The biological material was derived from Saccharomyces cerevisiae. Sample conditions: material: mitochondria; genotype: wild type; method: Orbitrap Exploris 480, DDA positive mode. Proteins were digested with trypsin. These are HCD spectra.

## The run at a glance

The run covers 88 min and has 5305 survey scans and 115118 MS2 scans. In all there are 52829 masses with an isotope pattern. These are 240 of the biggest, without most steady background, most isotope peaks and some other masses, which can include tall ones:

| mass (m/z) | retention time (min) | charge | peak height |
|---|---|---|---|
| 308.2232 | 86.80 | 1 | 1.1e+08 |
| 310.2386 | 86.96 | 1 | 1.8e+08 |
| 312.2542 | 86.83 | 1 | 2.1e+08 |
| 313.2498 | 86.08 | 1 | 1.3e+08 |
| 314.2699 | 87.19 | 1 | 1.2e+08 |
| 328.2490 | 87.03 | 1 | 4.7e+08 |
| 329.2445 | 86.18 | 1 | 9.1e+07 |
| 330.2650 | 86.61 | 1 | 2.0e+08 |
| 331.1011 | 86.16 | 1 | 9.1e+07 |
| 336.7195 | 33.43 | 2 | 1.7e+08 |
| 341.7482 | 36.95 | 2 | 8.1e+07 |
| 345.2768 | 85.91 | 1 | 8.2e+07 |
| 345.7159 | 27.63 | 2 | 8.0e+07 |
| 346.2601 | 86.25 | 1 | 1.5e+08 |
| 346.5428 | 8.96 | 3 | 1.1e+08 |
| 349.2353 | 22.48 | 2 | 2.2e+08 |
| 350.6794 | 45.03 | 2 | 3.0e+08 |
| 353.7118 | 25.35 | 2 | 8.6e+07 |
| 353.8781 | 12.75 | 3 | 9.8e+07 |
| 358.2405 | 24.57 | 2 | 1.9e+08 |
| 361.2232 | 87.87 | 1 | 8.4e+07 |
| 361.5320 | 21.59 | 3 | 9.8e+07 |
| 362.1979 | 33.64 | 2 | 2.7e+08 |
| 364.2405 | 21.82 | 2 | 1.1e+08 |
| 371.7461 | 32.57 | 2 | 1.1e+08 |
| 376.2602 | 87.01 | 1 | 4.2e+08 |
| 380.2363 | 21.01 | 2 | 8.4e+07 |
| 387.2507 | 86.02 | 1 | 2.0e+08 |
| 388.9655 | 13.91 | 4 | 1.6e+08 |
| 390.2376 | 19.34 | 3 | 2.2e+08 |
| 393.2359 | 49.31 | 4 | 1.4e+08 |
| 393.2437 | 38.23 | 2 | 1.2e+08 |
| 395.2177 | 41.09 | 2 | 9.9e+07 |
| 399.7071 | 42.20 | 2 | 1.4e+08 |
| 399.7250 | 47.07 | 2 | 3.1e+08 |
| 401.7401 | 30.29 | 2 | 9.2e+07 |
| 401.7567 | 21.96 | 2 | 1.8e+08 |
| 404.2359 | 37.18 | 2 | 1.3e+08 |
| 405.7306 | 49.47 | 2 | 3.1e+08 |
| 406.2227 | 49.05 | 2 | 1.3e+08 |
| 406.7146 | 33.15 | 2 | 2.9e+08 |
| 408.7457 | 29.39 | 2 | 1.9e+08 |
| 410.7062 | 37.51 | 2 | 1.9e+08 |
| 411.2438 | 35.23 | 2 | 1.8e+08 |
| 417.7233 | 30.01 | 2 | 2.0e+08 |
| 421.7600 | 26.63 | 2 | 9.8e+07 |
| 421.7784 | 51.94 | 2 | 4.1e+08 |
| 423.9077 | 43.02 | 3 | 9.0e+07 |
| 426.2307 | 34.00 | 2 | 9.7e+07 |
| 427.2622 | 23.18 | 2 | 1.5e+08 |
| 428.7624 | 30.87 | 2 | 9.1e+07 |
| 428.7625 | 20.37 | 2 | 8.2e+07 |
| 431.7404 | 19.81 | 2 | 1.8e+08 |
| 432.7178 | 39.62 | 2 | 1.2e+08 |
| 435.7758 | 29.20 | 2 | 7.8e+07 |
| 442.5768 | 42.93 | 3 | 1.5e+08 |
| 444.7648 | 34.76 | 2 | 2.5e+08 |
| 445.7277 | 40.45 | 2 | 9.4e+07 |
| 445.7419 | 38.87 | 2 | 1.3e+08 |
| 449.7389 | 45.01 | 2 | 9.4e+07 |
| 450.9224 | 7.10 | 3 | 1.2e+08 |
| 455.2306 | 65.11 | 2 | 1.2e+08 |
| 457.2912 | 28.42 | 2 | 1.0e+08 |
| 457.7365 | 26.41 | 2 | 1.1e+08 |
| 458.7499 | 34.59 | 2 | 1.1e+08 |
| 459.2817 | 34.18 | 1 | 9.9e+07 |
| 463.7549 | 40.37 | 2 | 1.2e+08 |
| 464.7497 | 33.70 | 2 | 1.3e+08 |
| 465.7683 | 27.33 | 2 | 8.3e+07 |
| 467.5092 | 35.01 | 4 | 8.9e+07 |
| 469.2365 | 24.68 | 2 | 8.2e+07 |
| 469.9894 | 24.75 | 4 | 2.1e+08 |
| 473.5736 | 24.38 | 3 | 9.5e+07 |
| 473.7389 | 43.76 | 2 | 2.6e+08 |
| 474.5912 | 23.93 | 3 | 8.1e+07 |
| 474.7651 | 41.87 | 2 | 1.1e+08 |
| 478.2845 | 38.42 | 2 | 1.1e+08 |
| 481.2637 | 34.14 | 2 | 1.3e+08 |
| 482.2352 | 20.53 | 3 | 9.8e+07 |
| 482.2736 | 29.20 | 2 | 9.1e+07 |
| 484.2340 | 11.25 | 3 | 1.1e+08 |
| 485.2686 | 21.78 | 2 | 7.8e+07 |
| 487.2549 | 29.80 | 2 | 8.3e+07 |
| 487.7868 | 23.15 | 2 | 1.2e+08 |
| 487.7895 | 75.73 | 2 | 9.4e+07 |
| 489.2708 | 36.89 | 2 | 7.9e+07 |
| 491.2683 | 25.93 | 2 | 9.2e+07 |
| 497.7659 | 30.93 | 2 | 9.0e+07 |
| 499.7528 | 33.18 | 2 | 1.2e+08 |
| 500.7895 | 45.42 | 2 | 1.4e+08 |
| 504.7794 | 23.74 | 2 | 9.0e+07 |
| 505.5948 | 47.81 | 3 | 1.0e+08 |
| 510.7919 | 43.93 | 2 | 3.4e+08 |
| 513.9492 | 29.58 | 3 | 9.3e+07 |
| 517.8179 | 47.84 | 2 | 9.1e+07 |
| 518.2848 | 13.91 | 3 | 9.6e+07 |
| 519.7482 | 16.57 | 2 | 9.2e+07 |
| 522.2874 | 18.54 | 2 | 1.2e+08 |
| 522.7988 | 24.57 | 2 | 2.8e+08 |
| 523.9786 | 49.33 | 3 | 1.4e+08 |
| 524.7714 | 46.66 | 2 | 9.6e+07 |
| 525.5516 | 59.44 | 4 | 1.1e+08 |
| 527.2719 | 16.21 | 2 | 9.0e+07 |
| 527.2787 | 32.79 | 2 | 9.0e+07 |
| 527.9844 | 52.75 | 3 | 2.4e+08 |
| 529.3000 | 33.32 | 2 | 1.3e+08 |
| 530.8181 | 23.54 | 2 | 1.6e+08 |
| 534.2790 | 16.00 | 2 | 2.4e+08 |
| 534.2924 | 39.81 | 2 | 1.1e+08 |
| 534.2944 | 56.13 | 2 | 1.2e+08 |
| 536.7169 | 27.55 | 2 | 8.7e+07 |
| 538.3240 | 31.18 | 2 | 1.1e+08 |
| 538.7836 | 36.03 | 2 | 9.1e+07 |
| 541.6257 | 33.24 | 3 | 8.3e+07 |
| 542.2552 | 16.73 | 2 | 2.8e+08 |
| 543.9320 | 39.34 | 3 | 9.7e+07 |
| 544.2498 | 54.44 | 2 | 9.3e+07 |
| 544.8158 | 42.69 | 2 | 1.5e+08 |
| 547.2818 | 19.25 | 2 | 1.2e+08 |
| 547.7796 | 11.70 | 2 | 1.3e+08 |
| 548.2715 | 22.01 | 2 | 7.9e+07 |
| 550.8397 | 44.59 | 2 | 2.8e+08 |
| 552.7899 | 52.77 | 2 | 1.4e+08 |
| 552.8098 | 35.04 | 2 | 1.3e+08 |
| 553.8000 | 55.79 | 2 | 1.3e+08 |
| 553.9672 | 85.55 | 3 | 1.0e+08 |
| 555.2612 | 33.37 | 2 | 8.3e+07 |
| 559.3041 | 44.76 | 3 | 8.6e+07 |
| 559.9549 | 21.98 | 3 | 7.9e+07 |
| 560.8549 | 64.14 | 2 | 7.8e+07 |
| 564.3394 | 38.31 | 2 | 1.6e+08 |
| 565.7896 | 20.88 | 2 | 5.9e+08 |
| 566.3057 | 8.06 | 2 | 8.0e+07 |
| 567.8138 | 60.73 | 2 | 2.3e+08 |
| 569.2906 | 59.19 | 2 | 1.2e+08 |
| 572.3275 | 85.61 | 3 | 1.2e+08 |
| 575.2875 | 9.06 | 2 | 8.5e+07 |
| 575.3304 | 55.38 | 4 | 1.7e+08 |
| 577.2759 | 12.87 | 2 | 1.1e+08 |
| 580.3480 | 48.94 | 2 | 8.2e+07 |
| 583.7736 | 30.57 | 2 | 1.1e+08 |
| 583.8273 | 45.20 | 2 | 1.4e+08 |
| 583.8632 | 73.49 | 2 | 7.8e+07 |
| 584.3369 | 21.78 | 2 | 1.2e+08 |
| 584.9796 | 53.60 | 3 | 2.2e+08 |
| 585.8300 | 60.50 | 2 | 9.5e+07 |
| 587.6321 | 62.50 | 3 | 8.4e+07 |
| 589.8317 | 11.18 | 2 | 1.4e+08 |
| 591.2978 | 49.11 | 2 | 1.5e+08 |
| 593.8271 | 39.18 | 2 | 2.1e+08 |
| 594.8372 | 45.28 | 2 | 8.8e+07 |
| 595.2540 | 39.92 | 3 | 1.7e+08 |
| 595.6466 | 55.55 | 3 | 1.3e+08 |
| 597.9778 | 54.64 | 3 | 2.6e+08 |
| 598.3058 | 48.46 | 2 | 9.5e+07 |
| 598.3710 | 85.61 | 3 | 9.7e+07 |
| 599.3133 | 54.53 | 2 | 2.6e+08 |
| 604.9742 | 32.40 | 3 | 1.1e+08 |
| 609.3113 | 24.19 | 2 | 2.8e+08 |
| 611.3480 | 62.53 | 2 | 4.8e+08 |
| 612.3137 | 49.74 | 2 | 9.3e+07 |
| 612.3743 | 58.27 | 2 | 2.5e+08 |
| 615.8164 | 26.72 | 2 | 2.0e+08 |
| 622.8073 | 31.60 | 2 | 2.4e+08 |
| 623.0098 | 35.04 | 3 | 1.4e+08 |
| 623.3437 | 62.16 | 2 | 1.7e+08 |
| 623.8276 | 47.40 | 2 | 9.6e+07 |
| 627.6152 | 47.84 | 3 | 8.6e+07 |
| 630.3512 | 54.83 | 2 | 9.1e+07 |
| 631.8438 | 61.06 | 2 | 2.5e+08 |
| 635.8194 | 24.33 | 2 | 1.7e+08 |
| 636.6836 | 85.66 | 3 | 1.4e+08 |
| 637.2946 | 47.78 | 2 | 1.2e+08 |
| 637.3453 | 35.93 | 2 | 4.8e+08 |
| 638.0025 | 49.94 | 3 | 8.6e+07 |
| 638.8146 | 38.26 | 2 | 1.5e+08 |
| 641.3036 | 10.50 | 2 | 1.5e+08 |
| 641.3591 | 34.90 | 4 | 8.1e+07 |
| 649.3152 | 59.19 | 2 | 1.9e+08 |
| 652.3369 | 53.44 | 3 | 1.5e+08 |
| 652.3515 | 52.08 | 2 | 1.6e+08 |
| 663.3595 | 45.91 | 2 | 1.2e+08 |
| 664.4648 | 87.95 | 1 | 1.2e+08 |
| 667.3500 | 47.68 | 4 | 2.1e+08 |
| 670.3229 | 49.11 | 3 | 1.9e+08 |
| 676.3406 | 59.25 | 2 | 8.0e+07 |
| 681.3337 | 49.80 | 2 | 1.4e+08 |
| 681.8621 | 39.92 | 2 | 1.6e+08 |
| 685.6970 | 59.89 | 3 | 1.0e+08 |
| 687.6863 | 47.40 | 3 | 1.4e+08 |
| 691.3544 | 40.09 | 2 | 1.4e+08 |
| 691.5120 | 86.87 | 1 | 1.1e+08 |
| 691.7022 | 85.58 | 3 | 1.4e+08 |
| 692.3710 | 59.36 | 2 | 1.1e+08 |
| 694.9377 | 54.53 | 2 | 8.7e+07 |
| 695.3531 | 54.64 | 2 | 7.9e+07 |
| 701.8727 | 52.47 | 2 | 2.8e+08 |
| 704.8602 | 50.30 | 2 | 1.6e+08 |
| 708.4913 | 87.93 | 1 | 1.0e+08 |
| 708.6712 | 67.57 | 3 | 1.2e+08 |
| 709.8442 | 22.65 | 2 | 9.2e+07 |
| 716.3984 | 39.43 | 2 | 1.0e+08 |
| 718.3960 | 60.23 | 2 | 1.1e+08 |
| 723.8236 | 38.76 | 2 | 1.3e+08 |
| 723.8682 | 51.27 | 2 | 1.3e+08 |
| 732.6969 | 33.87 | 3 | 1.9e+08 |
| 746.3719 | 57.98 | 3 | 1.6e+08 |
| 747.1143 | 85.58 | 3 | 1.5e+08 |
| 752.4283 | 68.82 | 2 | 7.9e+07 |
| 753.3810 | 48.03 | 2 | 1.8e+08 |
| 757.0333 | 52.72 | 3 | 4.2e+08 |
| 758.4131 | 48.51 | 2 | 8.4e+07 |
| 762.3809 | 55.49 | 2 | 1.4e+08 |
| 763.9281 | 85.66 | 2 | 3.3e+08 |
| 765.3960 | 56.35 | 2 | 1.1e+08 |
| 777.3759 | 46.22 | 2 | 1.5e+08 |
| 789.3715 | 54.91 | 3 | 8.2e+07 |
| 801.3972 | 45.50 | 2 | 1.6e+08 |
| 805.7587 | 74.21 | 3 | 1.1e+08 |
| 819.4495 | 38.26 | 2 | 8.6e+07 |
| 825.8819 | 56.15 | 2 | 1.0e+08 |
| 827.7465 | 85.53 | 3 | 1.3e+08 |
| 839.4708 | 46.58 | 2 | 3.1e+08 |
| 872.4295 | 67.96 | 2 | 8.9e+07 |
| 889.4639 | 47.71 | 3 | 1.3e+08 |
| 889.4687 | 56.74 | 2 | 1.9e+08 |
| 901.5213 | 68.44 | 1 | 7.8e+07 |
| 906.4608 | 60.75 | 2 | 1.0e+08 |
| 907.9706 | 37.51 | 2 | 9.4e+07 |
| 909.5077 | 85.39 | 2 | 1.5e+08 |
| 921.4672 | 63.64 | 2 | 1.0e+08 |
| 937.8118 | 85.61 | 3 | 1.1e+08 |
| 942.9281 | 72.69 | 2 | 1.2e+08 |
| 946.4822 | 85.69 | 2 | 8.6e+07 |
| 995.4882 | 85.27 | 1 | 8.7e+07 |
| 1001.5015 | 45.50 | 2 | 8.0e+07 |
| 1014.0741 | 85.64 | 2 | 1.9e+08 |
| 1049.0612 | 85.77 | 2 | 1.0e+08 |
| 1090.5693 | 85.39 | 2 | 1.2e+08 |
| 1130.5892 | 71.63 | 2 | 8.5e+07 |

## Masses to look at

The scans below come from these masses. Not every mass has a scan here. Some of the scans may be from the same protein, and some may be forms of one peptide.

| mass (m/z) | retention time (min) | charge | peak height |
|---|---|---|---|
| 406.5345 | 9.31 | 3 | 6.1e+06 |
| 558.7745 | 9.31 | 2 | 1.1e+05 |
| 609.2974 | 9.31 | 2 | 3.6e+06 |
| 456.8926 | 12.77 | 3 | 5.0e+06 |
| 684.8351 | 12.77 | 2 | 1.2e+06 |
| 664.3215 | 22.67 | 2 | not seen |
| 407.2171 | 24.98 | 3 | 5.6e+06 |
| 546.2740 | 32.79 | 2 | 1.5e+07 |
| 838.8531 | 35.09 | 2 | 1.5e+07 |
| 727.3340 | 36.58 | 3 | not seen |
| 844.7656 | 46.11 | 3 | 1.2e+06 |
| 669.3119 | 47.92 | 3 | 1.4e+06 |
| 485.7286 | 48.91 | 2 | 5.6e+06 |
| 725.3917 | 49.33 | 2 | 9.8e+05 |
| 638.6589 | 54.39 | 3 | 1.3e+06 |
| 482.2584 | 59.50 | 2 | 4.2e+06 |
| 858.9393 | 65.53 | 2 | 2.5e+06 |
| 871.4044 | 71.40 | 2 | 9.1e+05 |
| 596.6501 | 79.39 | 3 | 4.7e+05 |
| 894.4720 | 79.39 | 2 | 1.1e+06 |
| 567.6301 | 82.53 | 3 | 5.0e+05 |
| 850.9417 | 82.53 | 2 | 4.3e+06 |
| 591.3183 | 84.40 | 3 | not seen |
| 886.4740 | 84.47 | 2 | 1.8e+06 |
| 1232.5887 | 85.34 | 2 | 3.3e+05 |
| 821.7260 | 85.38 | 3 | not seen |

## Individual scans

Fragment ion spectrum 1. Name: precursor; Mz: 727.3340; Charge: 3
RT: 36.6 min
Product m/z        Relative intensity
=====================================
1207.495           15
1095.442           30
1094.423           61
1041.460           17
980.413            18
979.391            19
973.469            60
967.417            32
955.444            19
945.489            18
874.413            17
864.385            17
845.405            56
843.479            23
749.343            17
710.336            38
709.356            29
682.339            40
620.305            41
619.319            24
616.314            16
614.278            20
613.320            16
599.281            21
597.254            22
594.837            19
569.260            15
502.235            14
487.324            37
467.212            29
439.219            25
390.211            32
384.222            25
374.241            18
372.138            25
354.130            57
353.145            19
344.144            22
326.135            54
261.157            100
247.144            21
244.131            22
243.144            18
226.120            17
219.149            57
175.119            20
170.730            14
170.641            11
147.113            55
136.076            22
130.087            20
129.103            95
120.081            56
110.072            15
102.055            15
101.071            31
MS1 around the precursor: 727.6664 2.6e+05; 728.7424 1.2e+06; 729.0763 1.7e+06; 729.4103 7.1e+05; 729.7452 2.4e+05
Ranking:
* VFTRDPEQIDDDETEGWK: 99%
Source protein: Mitochondrial import inner membrane translocase subunit TIM44 (TIM44, Q01852)
Peaks accounted for:
mz,ion
101.071,immonium Q
102.055,immonium E
120.081,immonium F
129.103,y1-H2O
130.087,y1-NH3
147.113,y1
219.149,a2
247.144,b2
344.144,internal IDD
390.211,y3
502.235,y4-NH3
619.319,b5
620.305,y5
749.343,y6
845.405,b7
864.385,y7
955.444,b8-H2O
967.417,y16++
973.469,b8
979.391,y8
1094.423,y9
1207.495,y10

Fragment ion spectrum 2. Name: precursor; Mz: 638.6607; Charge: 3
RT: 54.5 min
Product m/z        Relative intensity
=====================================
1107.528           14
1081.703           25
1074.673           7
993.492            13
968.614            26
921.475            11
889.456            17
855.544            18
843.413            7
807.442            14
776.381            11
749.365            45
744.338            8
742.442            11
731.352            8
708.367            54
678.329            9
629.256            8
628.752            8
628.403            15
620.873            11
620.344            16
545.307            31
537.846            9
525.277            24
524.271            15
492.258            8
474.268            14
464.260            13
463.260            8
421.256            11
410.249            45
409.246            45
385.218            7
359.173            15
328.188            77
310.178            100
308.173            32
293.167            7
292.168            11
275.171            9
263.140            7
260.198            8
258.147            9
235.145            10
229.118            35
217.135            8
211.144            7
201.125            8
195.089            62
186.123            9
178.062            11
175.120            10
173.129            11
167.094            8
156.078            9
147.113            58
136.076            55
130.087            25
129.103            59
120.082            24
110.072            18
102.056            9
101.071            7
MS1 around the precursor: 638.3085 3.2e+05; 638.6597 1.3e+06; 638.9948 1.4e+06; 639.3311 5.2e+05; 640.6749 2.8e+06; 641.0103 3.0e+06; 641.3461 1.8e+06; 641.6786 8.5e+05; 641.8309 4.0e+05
Ranking:
* KWFSEAPFNVYAAQQK: 99%
Source protein: Mitochondrial import inner membrane translocase subunit TIM44 (TIM44, Q01852)
Peaks accounted for:
mz,ion
101.071,immonium Q
102.056,immonium E
120.082,immonium F
129.103,y1-H2O
130.087,y1-NH3
136.076,immonium Y
147.113,y1
258.147,y2-NH3
275.171,y2
359.173,internal PFN
385.218,y3-H2O
474.268,y4
545.307,y5
678.329,b5
708.367,y6
731.352,b6-H2O
749.365,b6
807.442,y7
921.475,y8
993.492,b8
1107.528,b9

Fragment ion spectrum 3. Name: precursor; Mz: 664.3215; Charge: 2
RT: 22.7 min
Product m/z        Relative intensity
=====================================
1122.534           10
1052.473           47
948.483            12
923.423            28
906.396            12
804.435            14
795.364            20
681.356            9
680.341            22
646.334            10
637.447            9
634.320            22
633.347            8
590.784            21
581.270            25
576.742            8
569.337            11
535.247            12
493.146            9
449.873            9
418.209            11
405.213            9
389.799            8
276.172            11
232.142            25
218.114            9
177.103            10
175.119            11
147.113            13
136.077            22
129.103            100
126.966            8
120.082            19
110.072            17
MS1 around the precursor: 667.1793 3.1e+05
Ranking:
* FKEQDVYADGR: 99%
Source protein: Mitochondrial import inner membrane translocase subunit TIM44 (TIM44, Q01852)
Peaks accounted for:
mz,ion
120.082,immonium F
136.077,immonium Y
175.119,y1
232.142,y2
276.172,b2
405.213,b3
418.209,y4
581.270,y5
590.784,y10++
680.341,y6
795.364,y7
906.396,y8-NH3
923.423,y8
1052.473,y9

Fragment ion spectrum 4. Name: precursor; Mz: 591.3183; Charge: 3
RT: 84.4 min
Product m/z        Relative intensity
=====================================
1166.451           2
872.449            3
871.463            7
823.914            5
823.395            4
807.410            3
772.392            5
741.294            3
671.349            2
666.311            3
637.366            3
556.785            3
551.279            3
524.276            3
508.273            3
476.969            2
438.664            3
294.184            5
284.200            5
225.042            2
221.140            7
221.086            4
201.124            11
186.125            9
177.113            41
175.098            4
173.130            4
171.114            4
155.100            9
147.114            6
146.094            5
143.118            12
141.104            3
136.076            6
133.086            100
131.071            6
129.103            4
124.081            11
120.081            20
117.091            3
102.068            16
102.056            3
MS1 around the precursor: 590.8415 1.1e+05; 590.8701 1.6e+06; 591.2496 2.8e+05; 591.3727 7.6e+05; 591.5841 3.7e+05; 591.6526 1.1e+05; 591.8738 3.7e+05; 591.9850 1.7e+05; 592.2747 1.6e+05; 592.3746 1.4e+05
Ranking:
* GILMTASQVVTYDVFK: 99%
Source protein: Mitochondrial dicarboxylate transporter (DIC1, Q06143)
Peaks accounted for:
mz,ion
120.081,immonium F
129.103,y1-H2O
136.076,immonium Y
143.118,a2
147.114,y1
171.114,b2
284.200,b3
294.184,y2
508.273,y4
671.349,y5
772.392,y6
871.463,y7

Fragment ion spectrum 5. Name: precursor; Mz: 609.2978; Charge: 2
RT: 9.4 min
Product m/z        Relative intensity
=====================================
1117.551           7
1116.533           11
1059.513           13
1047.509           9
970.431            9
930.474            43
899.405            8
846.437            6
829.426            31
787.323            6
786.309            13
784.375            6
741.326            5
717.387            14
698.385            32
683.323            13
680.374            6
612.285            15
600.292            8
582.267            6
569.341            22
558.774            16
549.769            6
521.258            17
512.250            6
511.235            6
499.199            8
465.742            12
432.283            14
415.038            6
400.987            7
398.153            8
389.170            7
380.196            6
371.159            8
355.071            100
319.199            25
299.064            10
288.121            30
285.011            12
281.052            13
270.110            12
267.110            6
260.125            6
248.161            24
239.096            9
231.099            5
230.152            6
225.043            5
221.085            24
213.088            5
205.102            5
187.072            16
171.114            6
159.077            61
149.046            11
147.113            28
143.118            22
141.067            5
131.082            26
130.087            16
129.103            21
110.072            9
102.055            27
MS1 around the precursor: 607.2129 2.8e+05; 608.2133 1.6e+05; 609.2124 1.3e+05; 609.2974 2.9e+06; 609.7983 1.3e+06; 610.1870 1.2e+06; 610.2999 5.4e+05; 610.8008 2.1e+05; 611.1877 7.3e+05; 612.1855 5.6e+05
Ranking:
* TGETMEHIATK: 99%
Source protein: Mitochondrial import inner membrane translocase subunit TIM44 (TIM44, Q01852)
Peaks accounted for:
mz,ion
102.055,immonium E
110.072,immonium H
129.103,y1-H2O
130.087,y1-NH3
131.082,a2
141.067,b2-H2O
147.113,y1
159.077,b2
187.072,internal GE
213.088,internal ET-H2O
230.152,y2-H2O
231.099,internal ET
248.161,y2
260.125,a3
267.110,internal EH
270.110,b3-H2O
288.121,b3
319.199,y3
371.159,b4-H2O
380.196,internal EHI
389.170,b4
398.153,internal MEH
432.283,y4
465.742,y8++
499.199,internal TMEH
511.235,internal MEHI
521.258,y9-H2O++
549.769,y10-H2O++
558.774,y10++
569.341,y5
600.292,prec-H2O++
680.374,y6-H2O
698.385,y6
786.309,b7
829.426,y7
899.405,b8
930.474,y8
970.431,b9
1059.513,y9
1116.533,y10

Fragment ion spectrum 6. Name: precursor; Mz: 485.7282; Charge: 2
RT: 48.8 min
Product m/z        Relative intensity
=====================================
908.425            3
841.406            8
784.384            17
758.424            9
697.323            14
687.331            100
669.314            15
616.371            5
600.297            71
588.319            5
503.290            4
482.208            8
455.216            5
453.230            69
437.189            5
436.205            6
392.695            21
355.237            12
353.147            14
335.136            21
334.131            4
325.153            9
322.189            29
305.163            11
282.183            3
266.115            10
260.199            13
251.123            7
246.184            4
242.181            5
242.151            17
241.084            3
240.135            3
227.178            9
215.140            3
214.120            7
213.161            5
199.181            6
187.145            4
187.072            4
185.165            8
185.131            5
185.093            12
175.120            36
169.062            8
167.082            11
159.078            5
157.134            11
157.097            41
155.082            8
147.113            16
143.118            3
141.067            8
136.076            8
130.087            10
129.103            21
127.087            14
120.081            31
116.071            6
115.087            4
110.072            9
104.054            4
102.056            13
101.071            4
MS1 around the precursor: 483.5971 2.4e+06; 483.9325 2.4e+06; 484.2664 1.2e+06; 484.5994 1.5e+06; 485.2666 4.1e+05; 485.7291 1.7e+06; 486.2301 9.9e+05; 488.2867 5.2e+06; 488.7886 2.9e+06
Ranking:
* EGPSFMFR: 99%
Source protein: Mitochondrial dicarboxylate transporter (DIC1, Q06143)
Peaks accounted for:
mz,ion
102.056,a1
104.054,immonium M
120.081,immonium F
127.087,internal GP-CO
155.082,internal GP
157.097,internal PS-CO
159.078,a2
167.082,internal PS-H2O
169.062,b2-H2O
175.120,y1
185.093,internal PS
187.072,b2
266.115,b3-H2O
305.163,y2-NH3
322.189,y2
353.147,b4-H2O
392.695,y6++
436.205,y3-NH3
453.230,y3
600.297,y4
669.314,y5-H2O
687.331,y5
784.384,y6
841.406,y7

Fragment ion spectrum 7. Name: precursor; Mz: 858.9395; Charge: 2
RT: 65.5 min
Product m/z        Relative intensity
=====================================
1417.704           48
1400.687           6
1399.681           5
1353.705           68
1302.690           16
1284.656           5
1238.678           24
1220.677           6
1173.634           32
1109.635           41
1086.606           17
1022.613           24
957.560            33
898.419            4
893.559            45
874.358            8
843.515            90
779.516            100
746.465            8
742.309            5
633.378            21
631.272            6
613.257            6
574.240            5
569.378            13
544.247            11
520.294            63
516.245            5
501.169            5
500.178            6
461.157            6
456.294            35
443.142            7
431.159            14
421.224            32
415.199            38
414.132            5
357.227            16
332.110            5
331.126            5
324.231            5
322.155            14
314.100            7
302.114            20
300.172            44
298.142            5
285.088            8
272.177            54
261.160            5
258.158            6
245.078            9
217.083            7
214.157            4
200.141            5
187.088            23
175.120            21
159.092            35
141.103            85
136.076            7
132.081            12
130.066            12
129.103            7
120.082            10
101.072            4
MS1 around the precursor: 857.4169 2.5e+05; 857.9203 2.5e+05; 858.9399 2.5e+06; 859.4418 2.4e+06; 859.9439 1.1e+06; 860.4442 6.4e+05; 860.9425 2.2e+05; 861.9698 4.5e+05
Ranking:
* LWDESENPLIVVM[+15.9949]R: 99%
Source protein: Mitochondrial import inner membrane translocase subunit TIM44 (TIM44, Q01852)
Peaks accounted for:
mz,ion
159.092,immonium W
175.120,y1
217.083,internal ES
245.078,internal DE
258.158,y2-CH4SO
272.177,a2
300.172,b2
302.114,internal WD
314.100,internal DES-H2O
322.155,y2
324.231,internal PLI
331.126,internal SEN
332.110,internal DES
357.227,y3-CH4SO
415.199,b3
421.224,y3
431.159,internal WDE
456.294,y4-CH4SO
461.157,internal DESE
516.245,a4
520.294,y4
544.247,b4
569.378,y5-CH4SO
631.272,b5
633.378,y5
742.309,b6-H2O
746.465,y6
779.516,y7-CH4SO
843.515,y7
874.358,b7
893.559,y8-CH4SO
957.560,y8
1086.606,y9
1109.635,y10-CH4SO
1173.634,y10
1238.678,y11-CH4SO
1284.656,y11-H2O
1353.705,y12-CH4SO
1400.687,y12-NH3
1417.704,y12

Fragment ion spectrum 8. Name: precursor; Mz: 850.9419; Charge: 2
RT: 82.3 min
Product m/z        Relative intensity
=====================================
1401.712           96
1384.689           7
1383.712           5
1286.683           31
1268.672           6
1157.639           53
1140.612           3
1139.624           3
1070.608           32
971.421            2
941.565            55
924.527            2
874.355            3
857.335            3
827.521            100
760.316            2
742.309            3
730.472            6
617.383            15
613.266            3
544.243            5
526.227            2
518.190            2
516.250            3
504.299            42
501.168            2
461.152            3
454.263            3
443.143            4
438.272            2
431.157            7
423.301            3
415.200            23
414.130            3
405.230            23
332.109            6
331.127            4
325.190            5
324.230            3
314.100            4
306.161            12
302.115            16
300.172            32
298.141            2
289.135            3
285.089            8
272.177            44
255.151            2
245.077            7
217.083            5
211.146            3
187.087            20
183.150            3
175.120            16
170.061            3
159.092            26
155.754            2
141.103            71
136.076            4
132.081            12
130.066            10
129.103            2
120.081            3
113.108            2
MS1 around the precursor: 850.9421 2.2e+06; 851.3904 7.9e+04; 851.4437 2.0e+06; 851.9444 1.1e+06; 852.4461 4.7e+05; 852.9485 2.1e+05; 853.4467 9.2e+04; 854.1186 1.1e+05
Compared with scan 7, the neutral mass is about 16.00 Da lighter. The peaks in common include that scan's b2, b3, b4, b7 and y1. Shifted by that mass: scan 7's y2 to 306.161, y3 to 405.230, y4 to 504.299, y5 to 617.383, y6 to 730.472.
Ranking:
* LWDESENPLIVVMR: 99%
Source protein: Mitochondrial import inner membrane translocase subunit TIM44 (TIM44, Q01852)
Peaks accounted for:
mz,ion
159.092,immonium W
175.120,y1
183.150,internal PL-CO
211.146,internal PL
217.083,internal ES
245.077,internal DE
272.177,a2
289.135,y2-NH3
300.172,b2
302.115,internal WD
306.161,y2
314.100,internal DES-H2O
324.230,internal PLI
325.190,internal NPL
331.127,internal SEN
332.109,internal DES
405.230,y3
415.200,b3
423.301,internal PLIV
431.157,internal WDE
438.272,internal NPLI
461.152,internal DESE
504.299,y4
516.250,a4
518.190,internal WDES
526.227,b4-H2O
544.243,b4
613.266,b5-H2O
617.383,y5
730.472,y6
742.309,b6-H2O
760.316,b6
827.521,y7
857.335,b7-NH3
874.355,b7
941.565,y8
971.421,b8
1070.608,y9
1139.624,y10-H2O
1140.612,y10-NH3
1157.639,y10
1268.672,y11-H2O
1286.683,y11
1383.712,y12-H2O
1384.689,y12-NH3
1401.712,y12

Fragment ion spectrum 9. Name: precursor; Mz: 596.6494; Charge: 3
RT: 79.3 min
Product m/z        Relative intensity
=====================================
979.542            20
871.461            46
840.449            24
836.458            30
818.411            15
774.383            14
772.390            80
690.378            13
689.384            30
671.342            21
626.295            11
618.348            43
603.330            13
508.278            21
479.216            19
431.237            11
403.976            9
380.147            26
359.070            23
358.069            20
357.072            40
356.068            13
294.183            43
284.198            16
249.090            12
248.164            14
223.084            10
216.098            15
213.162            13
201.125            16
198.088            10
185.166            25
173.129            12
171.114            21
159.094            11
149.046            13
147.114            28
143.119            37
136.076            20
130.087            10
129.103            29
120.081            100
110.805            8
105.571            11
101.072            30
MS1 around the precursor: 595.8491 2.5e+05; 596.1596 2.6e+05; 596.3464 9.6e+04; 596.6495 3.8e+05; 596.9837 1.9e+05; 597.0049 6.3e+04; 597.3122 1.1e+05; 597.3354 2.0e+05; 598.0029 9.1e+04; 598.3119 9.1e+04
Compared with scan 4, this peptide measures about 15.99 Da heavier. Shared peaks include scan 4's b2, b3, y1, y2, y4, y5, y6 and y7.
Ranking:
* GILM[+15.9949]TASQVVTYDVFK: 99%
Source protein: Mitochondrial dicarboxylate transporter (DIC1, Q06143)
Peaks accounted for:
mz,ion
101.072,immonium Q
120.081,immonium F
129.103,y1-H2O
130.087,y1-NH3
136.076,immonium Y
143.119,a2
147.114,y1
171.114,b2
173.129,internal VT-CO
198.088,internal SQ-H2O
201.125,internal VT
216.098,internal SQ
249.090,internal M[+15.9949]T
284.198,b3
294.183,y2
380.147,internal TYD
431.237,b4
479.216,internal VTYD
508.278,y4
671.342,y5
772.390,y6
818.411,b8
871.461,y7

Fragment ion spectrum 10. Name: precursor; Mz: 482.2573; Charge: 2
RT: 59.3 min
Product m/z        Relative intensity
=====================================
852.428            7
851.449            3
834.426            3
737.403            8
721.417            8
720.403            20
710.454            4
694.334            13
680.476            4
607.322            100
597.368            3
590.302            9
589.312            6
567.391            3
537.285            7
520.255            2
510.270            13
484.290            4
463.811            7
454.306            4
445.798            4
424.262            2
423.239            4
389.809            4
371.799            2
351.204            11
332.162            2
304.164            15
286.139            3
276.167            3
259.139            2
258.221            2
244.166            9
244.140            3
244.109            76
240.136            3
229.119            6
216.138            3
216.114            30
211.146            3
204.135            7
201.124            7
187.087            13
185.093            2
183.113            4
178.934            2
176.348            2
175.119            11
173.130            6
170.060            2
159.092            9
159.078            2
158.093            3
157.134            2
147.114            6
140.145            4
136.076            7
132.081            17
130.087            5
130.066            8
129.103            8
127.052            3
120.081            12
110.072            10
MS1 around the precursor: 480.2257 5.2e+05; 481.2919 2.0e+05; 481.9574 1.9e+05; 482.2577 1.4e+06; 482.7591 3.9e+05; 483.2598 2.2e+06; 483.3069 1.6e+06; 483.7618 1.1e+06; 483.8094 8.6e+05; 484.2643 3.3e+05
Ranking:
* GWLPSFTR: 99%
Source protein: Mitochondrial dicarboxylate transporter (DIC1, Q06143)
Peaks accounted for:
mz,ion
120.081,immonium F
158.093,y1-NH3
159.092,immonium W
175.119,y1
185.093,internal PS
211.146,internal LP
216.114,a2
244.109,b2
259.139,y2-NH3
276.167,y2
304.164,y5++
332.162,internal PSF
423.239,y3
510.270,y4
589.312,y5-H2O
590.302,y5-NH3
607.322,y5
720.403,y6

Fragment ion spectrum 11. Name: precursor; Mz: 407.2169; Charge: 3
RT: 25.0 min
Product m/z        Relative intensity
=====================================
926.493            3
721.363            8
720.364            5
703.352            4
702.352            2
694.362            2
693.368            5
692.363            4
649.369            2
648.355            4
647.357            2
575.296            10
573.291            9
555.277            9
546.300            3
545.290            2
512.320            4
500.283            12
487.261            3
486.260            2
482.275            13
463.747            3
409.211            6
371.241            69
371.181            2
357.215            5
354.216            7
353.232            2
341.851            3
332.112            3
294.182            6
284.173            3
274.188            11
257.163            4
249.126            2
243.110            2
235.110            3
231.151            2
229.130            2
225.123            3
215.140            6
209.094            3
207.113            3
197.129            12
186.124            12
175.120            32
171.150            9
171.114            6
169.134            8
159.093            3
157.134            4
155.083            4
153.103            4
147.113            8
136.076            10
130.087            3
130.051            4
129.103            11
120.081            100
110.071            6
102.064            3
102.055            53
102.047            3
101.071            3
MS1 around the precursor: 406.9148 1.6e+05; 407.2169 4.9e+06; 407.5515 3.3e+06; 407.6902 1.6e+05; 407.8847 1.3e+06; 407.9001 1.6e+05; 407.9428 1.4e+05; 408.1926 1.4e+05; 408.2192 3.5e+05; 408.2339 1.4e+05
Ranking:
* KLDESFEPVR: 99%
Source protein: Mitochondrial import inner membrane translocase subunit TIM44 (TIM44, Q01852)
Peaks accounted for:
mz,ion
102.055,immonium E
120.081,immonium F
169.134,internal PV-CO
175.120,y1
186.124,y3++
197.129,internal PV
207.113,internal SF-CO
235.110,internal SF
257.163,y2-NH3
274.188,y2
332.112,internal DES
353.232,y3-H2O
354.216,y3-NH3
357.215,b3
371.241,y3
482.275,y4-H2O
486.260,b4
500.283,y4
555.277,b5-H2O
573.291,b5
647.357,y5
692.363,a6
702.352,b6-H2O
720.364,b6

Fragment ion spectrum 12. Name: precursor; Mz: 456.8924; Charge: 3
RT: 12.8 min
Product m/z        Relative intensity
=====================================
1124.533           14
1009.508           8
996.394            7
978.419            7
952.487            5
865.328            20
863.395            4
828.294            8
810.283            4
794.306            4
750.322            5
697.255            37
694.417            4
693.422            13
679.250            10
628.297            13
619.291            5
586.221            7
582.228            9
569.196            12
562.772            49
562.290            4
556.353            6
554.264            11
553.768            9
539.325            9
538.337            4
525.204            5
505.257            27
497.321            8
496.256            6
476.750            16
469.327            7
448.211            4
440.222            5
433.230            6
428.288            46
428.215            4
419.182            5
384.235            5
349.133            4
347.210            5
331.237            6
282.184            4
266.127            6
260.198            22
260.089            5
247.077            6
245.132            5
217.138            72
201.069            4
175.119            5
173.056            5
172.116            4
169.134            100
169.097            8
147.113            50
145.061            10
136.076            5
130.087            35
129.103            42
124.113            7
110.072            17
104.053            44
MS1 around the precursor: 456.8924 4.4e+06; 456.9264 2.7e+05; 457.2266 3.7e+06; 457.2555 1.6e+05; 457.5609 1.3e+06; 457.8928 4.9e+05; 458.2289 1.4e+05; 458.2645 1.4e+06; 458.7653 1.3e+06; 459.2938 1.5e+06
Ranking:
* IMN[+0.9840]GSGDHQPALK: 99%
Source protein: Mitochondrial dicarboxylate transporter (DIC1, Q06143)
Peaks accounted for:
mz,ion
104.053,immonium M
110.072,immonium H
129.103,y1-H2O
130.087,y1-NH3
145.061,internal GS
147.113,y1
169.097,internal PA
173.056,internal N[+0.9840]G
217.138,a2
245.132,b2
247.077,internal MN[+0.9840]
260.089,internal N[+0.9840]GS
260.198,y2
266.127,internal HQ
282.184,internal PAL
331.237,y3
347.210,y6++
428.288,y4
433.230,y8++
476.750,y9++
496.256,y10-H2O++
505.257,y10++
539.325,y5-NH3
553.768,y11-H2O++
554.264,y11-NH3++
556.353,y5
562.772,y11++
619.291,y12-H2O++
628.297,y12++
952.487,y9
1009.508,y10
1124.533,y11

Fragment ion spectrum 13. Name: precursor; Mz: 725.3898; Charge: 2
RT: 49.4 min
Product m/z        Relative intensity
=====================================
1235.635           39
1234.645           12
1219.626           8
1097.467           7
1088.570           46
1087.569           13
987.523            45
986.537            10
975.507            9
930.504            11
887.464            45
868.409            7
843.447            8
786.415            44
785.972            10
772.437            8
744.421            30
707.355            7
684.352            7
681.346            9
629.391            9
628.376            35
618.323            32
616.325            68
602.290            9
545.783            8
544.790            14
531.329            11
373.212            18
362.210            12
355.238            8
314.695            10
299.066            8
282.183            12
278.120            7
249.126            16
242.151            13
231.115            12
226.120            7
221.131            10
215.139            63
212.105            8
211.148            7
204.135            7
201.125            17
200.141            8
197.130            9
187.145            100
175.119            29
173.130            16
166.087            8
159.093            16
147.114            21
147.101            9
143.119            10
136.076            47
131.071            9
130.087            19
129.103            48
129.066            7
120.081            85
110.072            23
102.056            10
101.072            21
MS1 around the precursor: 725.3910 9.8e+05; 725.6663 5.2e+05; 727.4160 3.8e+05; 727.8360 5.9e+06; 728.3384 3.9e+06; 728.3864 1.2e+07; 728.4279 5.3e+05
Ranking:
* TLFTGWKPNMVR: 99%
Source protein: Mitochondrial dicarboxylate transporter (DIC1, Q06143)
Peaks accounted for:
mz,ion
120.081,immonium F
159.093,immonium W
175.119,y1
187.145,a2
197.130,b2-H2O
212.105,internal PN
215.139,b2
221.131,internal FT-CO
231.115,internal MV
249.126,internal FT
362.210,b3
544.790,y9++
616.325,y5
618.323,y10++
744.421,y6
930.504,y7
987.523,y8
1088.570,y9
1235.635,y10

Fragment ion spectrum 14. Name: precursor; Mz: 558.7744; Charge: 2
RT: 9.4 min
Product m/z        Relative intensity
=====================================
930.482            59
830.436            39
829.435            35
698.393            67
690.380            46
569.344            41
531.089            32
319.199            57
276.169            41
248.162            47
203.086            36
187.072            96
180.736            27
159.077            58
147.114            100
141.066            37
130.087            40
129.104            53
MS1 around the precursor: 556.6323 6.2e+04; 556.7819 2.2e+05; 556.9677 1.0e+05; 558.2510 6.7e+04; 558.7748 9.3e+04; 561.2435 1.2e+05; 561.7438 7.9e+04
Compared with scan 5, the neutral mass is about 101.05 Da lighter. The two peak together, so the shorter may have broken off the longer in the ion source. Shared peaks include scan 5's y1, y2, y3, y5, y6, y7 and y8. Moved by the same mass: scan 5's b3 to 187.072 (b2 here).
Ranking:
* GETMEHIATK: 99%
Source protein: Mitochondrial import inner membrane translocase subunit TIM44 (TIM44, Q01852)
Peaks accounted for:
mz,ion
129.104,y1-H2O
130.087,y1-NH3
147.114,y1
159.077,a2
187.072,b2
248.162,y2
276.169,y5-H2O++
319.199,y3
569.344,y5
698.393,y6
829.435,y7
930.482,y8

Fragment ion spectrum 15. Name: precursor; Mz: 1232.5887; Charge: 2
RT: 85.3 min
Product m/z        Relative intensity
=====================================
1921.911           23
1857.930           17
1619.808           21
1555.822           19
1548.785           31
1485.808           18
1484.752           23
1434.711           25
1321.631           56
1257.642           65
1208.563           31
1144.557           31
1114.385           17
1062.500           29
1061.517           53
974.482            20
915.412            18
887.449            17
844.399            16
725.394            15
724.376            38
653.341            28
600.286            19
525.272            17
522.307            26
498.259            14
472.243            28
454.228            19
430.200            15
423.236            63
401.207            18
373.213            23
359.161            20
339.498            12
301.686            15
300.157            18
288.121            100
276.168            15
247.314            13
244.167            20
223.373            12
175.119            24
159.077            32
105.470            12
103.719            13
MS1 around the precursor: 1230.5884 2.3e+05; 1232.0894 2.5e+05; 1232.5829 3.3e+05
Ranking:
* TGEIAAGDEANILM[+15.9949]SSYAMVFTR with an M+1 precursor: 99%
Source protein: Mitochondrial import inner membrane translocase subunit TIM44 (TIM44, Q01852)
Peaks accounted for:
mz,ion
159.077,b2
175.119,y1
276.168,y2
288.121,b3
300.157,internal GEI
373.213,a4
401.207,b4
423.236,y3
454.228,b5-H2O
472.243,b5
522.307,y4
525.272,b6-H2O
653.341,y5
724.376,y6
887.449,y7
915.412,b10
974.482,y8
1061.517,y9
1144.557,y21-NH3++
1208.563,y10
1257.642,y11-CH4SO
1321.631,y11
1434.711,y12
1548.785,y13
1619.808,y14

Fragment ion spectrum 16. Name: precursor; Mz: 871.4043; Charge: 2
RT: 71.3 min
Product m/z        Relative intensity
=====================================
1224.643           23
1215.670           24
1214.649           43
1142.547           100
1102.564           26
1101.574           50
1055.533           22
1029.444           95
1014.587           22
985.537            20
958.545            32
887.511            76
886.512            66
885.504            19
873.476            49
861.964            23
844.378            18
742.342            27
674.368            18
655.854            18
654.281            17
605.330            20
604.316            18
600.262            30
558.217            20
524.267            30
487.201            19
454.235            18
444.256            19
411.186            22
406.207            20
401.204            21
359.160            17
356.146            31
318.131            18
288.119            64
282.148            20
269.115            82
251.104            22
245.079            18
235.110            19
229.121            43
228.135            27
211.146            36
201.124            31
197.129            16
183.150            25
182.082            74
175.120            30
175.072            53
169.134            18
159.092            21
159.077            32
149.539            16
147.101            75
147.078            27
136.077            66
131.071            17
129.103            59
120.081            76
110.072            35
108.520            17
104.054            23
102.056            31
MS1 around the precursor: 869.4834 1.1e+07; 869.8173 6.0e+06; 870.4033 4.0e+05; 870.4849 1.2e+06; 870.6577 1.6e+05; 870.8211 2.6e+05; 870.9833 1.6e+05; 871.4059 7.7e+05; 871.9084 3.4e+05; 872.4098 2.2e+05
Ranking:
* TGEIAAGDEANILMSSY: 99%
Source protein: Mitochondrial import inner membrane translocase subunit TIM44 (TIM44, Q01852)
Peaks accounted for:
mz,ion
102.056,immonium E
104.054,immonium M
136.077,immonium Y
159.077,b2
182.082,y1
251.104,y2-H2O
269.115,y2
288.119,b3
356.146,y3
401.204,b4
454.235,b5-H2O
600.262,y5
844.378,b9
1029.444,b11
1142.547,b12

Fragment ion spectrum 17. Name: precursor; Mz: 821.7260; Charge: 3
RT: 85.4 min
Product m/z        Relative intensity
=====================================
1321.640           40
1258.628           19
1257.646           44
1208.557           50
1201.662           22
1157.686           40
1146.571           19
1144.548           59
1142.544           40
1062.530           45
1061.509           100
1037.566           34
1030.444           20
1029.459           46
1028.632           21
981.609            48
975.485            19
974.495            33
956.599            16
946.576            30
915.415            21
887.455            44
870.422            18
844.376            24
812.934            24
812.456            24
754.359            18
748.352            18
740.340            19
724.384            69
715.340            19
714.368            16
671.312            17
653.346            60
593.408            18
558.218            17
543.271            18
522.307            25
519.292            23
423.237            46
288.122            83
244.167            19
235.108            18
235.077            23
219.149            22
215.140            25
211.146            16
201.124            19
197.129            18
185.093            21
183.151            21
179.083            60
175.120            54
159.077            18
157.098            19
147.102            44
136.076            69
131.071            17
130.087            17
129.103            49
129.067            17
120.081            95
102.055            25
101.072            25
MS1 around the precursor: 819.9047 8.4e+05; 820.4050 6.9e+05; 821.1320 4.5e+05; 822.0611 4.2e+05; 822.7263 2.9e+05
Against scan 16, the neutral mass is about 721.36 Da heavier. Shared peaks include scan 16's b2, b3, b9, b11 and b12. Shifted by that mass: that scan's y5 to 1321.640 (y11 here).
Ranking:
* TGEIAAGDEANILM[+15.9949]SSYAMVFTR: 99%
Source protein: Mitochondrial import inner membrane translocase subunit TIM44 (TIM44, Q01852)
Peaks accounted for:
mz,ion
101.072,internal AG-CO
102.055,immonium E
120.081,immonium F
129.067,internal AG
136.076,immonium Y
159.077,b2
175.120,y1
235.077,internal M[+15.9949]S
235.108,internal YA
288.122,b3
423.237,y3
522.307,y4
653.346,y5
715.340,b8
724.384,y6
844.376,b9
870.422,y7-NH3
887.455,y7
915.415,b10
974.495,y8
1029.459,b11
1061.509,y9
1142.544,b12
1144.548,y21-NH3++
1208.557,y10
1257.646,y11-CH4SO
1321.640,y11

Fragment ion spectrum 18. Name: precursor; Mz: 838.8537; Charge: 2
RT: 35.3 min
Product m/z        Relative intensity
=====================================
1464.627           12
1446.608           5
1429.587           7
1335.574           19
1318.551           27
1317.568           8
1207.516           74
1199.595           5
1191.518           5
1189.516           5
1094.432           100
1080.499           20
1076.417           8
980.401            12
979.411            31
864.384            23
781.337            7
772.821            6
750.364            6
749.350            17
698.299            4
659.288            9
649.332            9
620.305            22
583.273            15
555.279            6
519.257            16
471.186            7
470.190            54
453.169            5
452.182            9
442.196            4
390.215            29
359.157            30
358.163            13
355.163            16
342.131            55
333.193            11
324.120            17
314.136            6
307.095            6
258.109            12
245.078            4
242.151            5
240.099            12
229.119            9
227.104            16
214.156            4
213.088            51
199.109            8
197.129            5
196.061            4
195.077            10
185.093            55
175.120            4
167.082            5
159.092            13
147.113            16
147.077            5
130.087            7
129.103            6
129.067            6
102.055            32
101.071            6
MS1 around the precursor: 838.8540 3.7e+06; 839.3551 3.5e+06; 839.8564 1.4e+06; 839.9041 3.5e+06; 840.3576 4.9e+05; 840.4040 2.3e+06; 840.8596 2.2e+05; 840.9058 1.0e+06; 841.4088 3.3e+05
Relative to scan 1, the neutral mass is about 503.29 Da lighter. Shared peaks include scan 1's y1, y3, y5, y6, y7, y8, y9 and y10. Shifted by that mass: scan 1's b8 to 470.190 (b4 here).
Ranking:
* DPEQIDDDETEGWK: 99%
Source protein: Mitochondrial import inner membrane translocase subunit TIM44 (TIM44, Q01852)
Peaks accounted for:
mz,ion
101.071,immonium Q
102.055,immonium E
129.103,y1-H2O
130.087,y1-NH3
147.113,y1
159.092,immonium W
185.093,a2
195.077,b2-H2O
199.109,internal PE-CO
213.088,b2
214.156,internal QI-CO
227.104,internal PE
229.119,internal ID
240.099,internal EQ-H2O
242.151,internal QI
245.078,internal DE
258.109,internal EQ
314.136,a3
324.120,b3-H2O
333.193,y2
342.131,b3
355.163,internal PEQ
390.215,y3
442.196,a4
452.182,b4-H2O
470.190,b4
519.257,y4
555.279,a5
583.273,b5
620.305,y5
659.288,y11-H2O++
698.299,b6
749.350,y6
772.821,y13-NH3++
781.337,y13++
864.384,y7
979.411,y8
1076.417,y9-H2O
1094.432,y9
1189.516,y10-H2O
1207.516,y10
1317.568,y11-H2O
1318.551,y11-NH3
1335.574,y11
1446.608,y12-H2O
1464.627,y12

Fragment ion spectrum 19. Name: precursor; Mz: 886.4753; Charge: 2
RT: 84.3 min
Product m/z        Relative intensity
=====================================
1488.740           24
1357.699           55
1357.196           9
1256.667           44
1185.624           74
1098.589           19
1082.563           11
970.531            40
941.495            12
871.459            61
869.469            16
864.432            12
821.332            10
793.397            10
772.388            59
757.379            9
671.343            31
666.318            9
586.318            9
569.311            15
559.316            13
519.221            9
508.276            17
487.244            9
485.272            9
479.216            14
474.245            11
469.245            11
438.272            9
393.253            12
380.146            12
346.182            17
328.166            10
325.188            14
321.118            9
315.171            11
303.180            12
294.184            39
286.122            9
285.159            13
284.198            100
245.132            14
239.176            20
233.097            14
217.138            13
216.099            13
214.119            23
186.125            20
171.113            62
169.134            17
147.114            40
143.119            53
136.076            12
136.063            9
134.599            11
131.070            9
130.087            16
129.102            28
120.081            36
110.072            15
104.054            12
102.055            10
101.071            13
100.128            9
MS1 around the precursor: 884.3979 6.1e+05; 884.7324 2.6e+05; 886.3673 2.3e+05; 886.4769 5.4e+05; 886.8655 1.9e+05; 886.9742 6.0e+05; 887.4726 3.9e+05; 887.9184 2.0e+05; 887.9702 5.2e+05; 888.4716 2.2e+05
The same neutral mass as scan 4, at another charge and at about the same time. Shared peaks include scan 4's b2, b3, y1, y2, y4, y5, y6 and y7.
Ranking:
* GILMTASQVVTYDVFK: 99%
Source protein: Mitochondrial dicarboxylate transporter (DIC1, Q06143)
Peaks accounted for:
mz,ion
101.071,immonium Q
104.054,immonium M
120.081,immonium F
129.102,y1-H2O
130.087,y1-NH3
136.076,immonium Y
143.119,a2
147.114,y1
171.113,b2
216.099,internal SQ
217.138,internal LM-CO
233.097,internal MT
245.132,internal LM
284.198,b3
294.184,y2
346.182,internal LMT
380.146,internal TYD
393.253,y3
479.216,internal VTYD
508.276,y4
569.311,b6-H2O
671.343,y5
772.388,y6
871.459,y7
970.531,y8
1098.589,y9
1185.624,y10
1256.667,y11
1357.699,y12
1488.740,y13

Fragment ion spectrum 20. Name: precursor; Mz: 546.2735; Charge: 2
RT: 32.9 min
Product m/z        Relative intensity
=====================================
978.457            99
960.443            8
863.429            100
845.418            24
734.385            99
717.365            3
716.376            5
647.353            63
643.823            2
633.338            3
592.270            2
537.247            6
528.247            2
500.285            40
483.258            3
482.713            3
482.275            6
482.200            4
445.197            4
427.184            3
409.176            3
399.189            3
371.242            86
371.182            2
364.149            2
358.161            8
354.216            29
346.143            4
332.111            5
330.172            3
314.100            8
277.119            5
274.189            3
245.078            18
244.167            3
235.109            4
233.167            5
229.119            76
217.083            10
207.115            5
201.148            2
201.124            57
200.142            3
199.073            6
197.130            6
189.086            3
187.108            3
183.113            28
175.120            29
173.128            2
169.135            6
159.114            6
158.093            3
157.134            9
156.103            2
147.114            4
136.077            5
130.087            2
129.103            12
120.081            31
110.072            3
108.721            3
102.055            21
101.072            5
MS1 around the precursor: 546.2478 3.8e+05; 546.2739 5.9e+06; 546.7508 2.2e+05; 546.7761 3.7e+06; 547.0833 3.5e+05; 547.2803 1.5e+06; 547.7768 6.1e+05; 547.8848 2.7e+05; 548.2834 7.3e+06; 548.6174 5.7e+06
Compared with scan 11, this peptide measures about 128.10 Da lighter. The peaks in common include scan 11's y1, y2, y3, y4 and y5. Moved by the same mass: that scan's b3 to 229.119 (b2 here), b4 to 358.161 (b3 here), b5 to 445.197 (b4 here), b6 to 592.270 (b5 here).
Ranking:
* LDESFEPVR: 99%
Source protein: Mitochondrial import inner membrane translocase subunit TIM44 (TIM44, Q01852)
Peaks accounted for:
mz,ion
102.055,immonium E
120.081,immonium F
158.093,y1-NH3
169.135,internal PV-CO
175.120,y1
189.086,internal ES-CO
197.130,internal PV
199.073,internal ES-H2O
201.124,a2
207.115,internal SF-CO
217.083,internal ES
229.119,b2
235.109,internal SF
245.078,internal DE
274.189,y2
277.119,internal FE
314.100,internal DES-H2O
332.111,internal DES
346.143,internal ESF-H2O
354.216,y3-NH3
358.161,b3
364.149,internal ESF
371.242,y3
427.184,b4-H2O
445.197,b4
482.275,y4-H2O
483.258,y4-NH3
500.285,y4
592.270,b5
647.353,y5
716.376,y6-H2O
717.365,y6-NH3
734.385,y6
845.418,y7-H2O
863.429,y7
960.443,y8-H2O
978.457,y8

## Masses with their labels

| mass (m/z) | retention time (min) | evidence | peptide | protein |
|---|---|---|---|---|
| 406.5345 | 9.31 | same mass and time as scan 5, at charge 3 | TGETMEHIATK | TIM44 |
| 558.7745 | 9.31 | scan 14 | GETMEHIATK | TIM44 |
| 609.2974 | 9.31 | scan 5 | TGETMEHIATK | TIM44 |
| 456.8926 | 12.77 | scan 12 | IMN[+0.9840]GSGDHQPALK | DIC1 |
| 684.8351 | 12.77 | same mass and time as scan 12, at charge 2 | IMN[+0.9840]GSGDHQPALK | DIC1 |
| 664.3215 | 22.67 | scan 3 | FKEQDVYADGR | TIM44 |
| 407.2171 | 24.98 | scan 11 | KLDESFEPVR | TIM44 |
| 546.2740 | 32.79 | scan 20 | LDESFEPVR | TIM44 |
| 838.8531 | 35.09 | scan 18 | DPEQIDDDETEGWK | TIM44 |
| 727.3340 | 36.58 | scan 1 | VFTRDPEQIDDDETEGWK | TIM44 |
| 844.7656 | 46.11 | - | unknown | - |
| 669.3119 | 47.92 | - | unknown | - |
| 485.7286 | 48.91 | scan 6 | EGPSFMFR | DIC1 |
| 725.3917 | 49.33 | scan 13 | TLFTGWKPNMVR | DIC1 |
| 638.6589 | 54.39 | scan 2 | KWFSEAPFNVYAAQQK | TIM44 |
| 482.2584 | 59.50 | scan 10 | GWLPSFTR | DIC1 |
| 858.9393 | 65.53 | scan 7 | LWDESENPLIVVM[+15.9949]R | TIM44 |
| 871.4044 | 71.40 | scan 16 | TGEIAAGDEANILMSSY | TIM44 |
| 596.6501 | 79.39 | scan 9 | GILM[+15.9949]TASQVVTYDVFK | DIC1 |
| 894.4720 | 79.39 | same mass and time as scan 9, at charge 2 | GILM[+15.9949]TASQVVTYDVFK | DIC1 |
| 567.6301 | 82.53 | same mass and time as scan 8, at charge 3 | LWDESENPLIVVMR | TIM44 |
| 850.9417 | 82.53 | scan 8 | LWDESENPLIVVMR | TIM44 |
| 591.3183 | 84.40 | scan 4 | GILMTASQVVTYDVFK | DIC1 |
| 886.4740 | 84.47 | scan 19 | GILMTASQVVTYDVFK | DIC1 |
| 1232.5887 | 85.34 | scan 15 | TGEIAAGDEANILM[+15.9949]SSYAMVFTR with an M+1 precursor | TIM44 |
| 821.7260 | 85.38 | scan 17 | TGEIAAGDEANILM[+15.9949]SSYAMVFTR | TIM44 |

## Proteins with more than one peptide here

- Scans 1, 2, 3, 5, 7, 8, 11, 14, 15, 16, 17, 18 and 20: 11 peptides of Mitochondrial import inner membrane translocase subunit TIM44 (TIM44, Q01852). These scans cover residues 112-122, 142-151, 242-255, 315-330, 332-342 and 382-418 of its 431 residues.
- Scans 4, 6, 9, 10, 12, 13 and 19: 5 peptides of Mitochondrial dicarboxylate transporter (DIC1, Q06143). These scans cover residues 166-193, 235-247 and 256-271 of its 298 residues.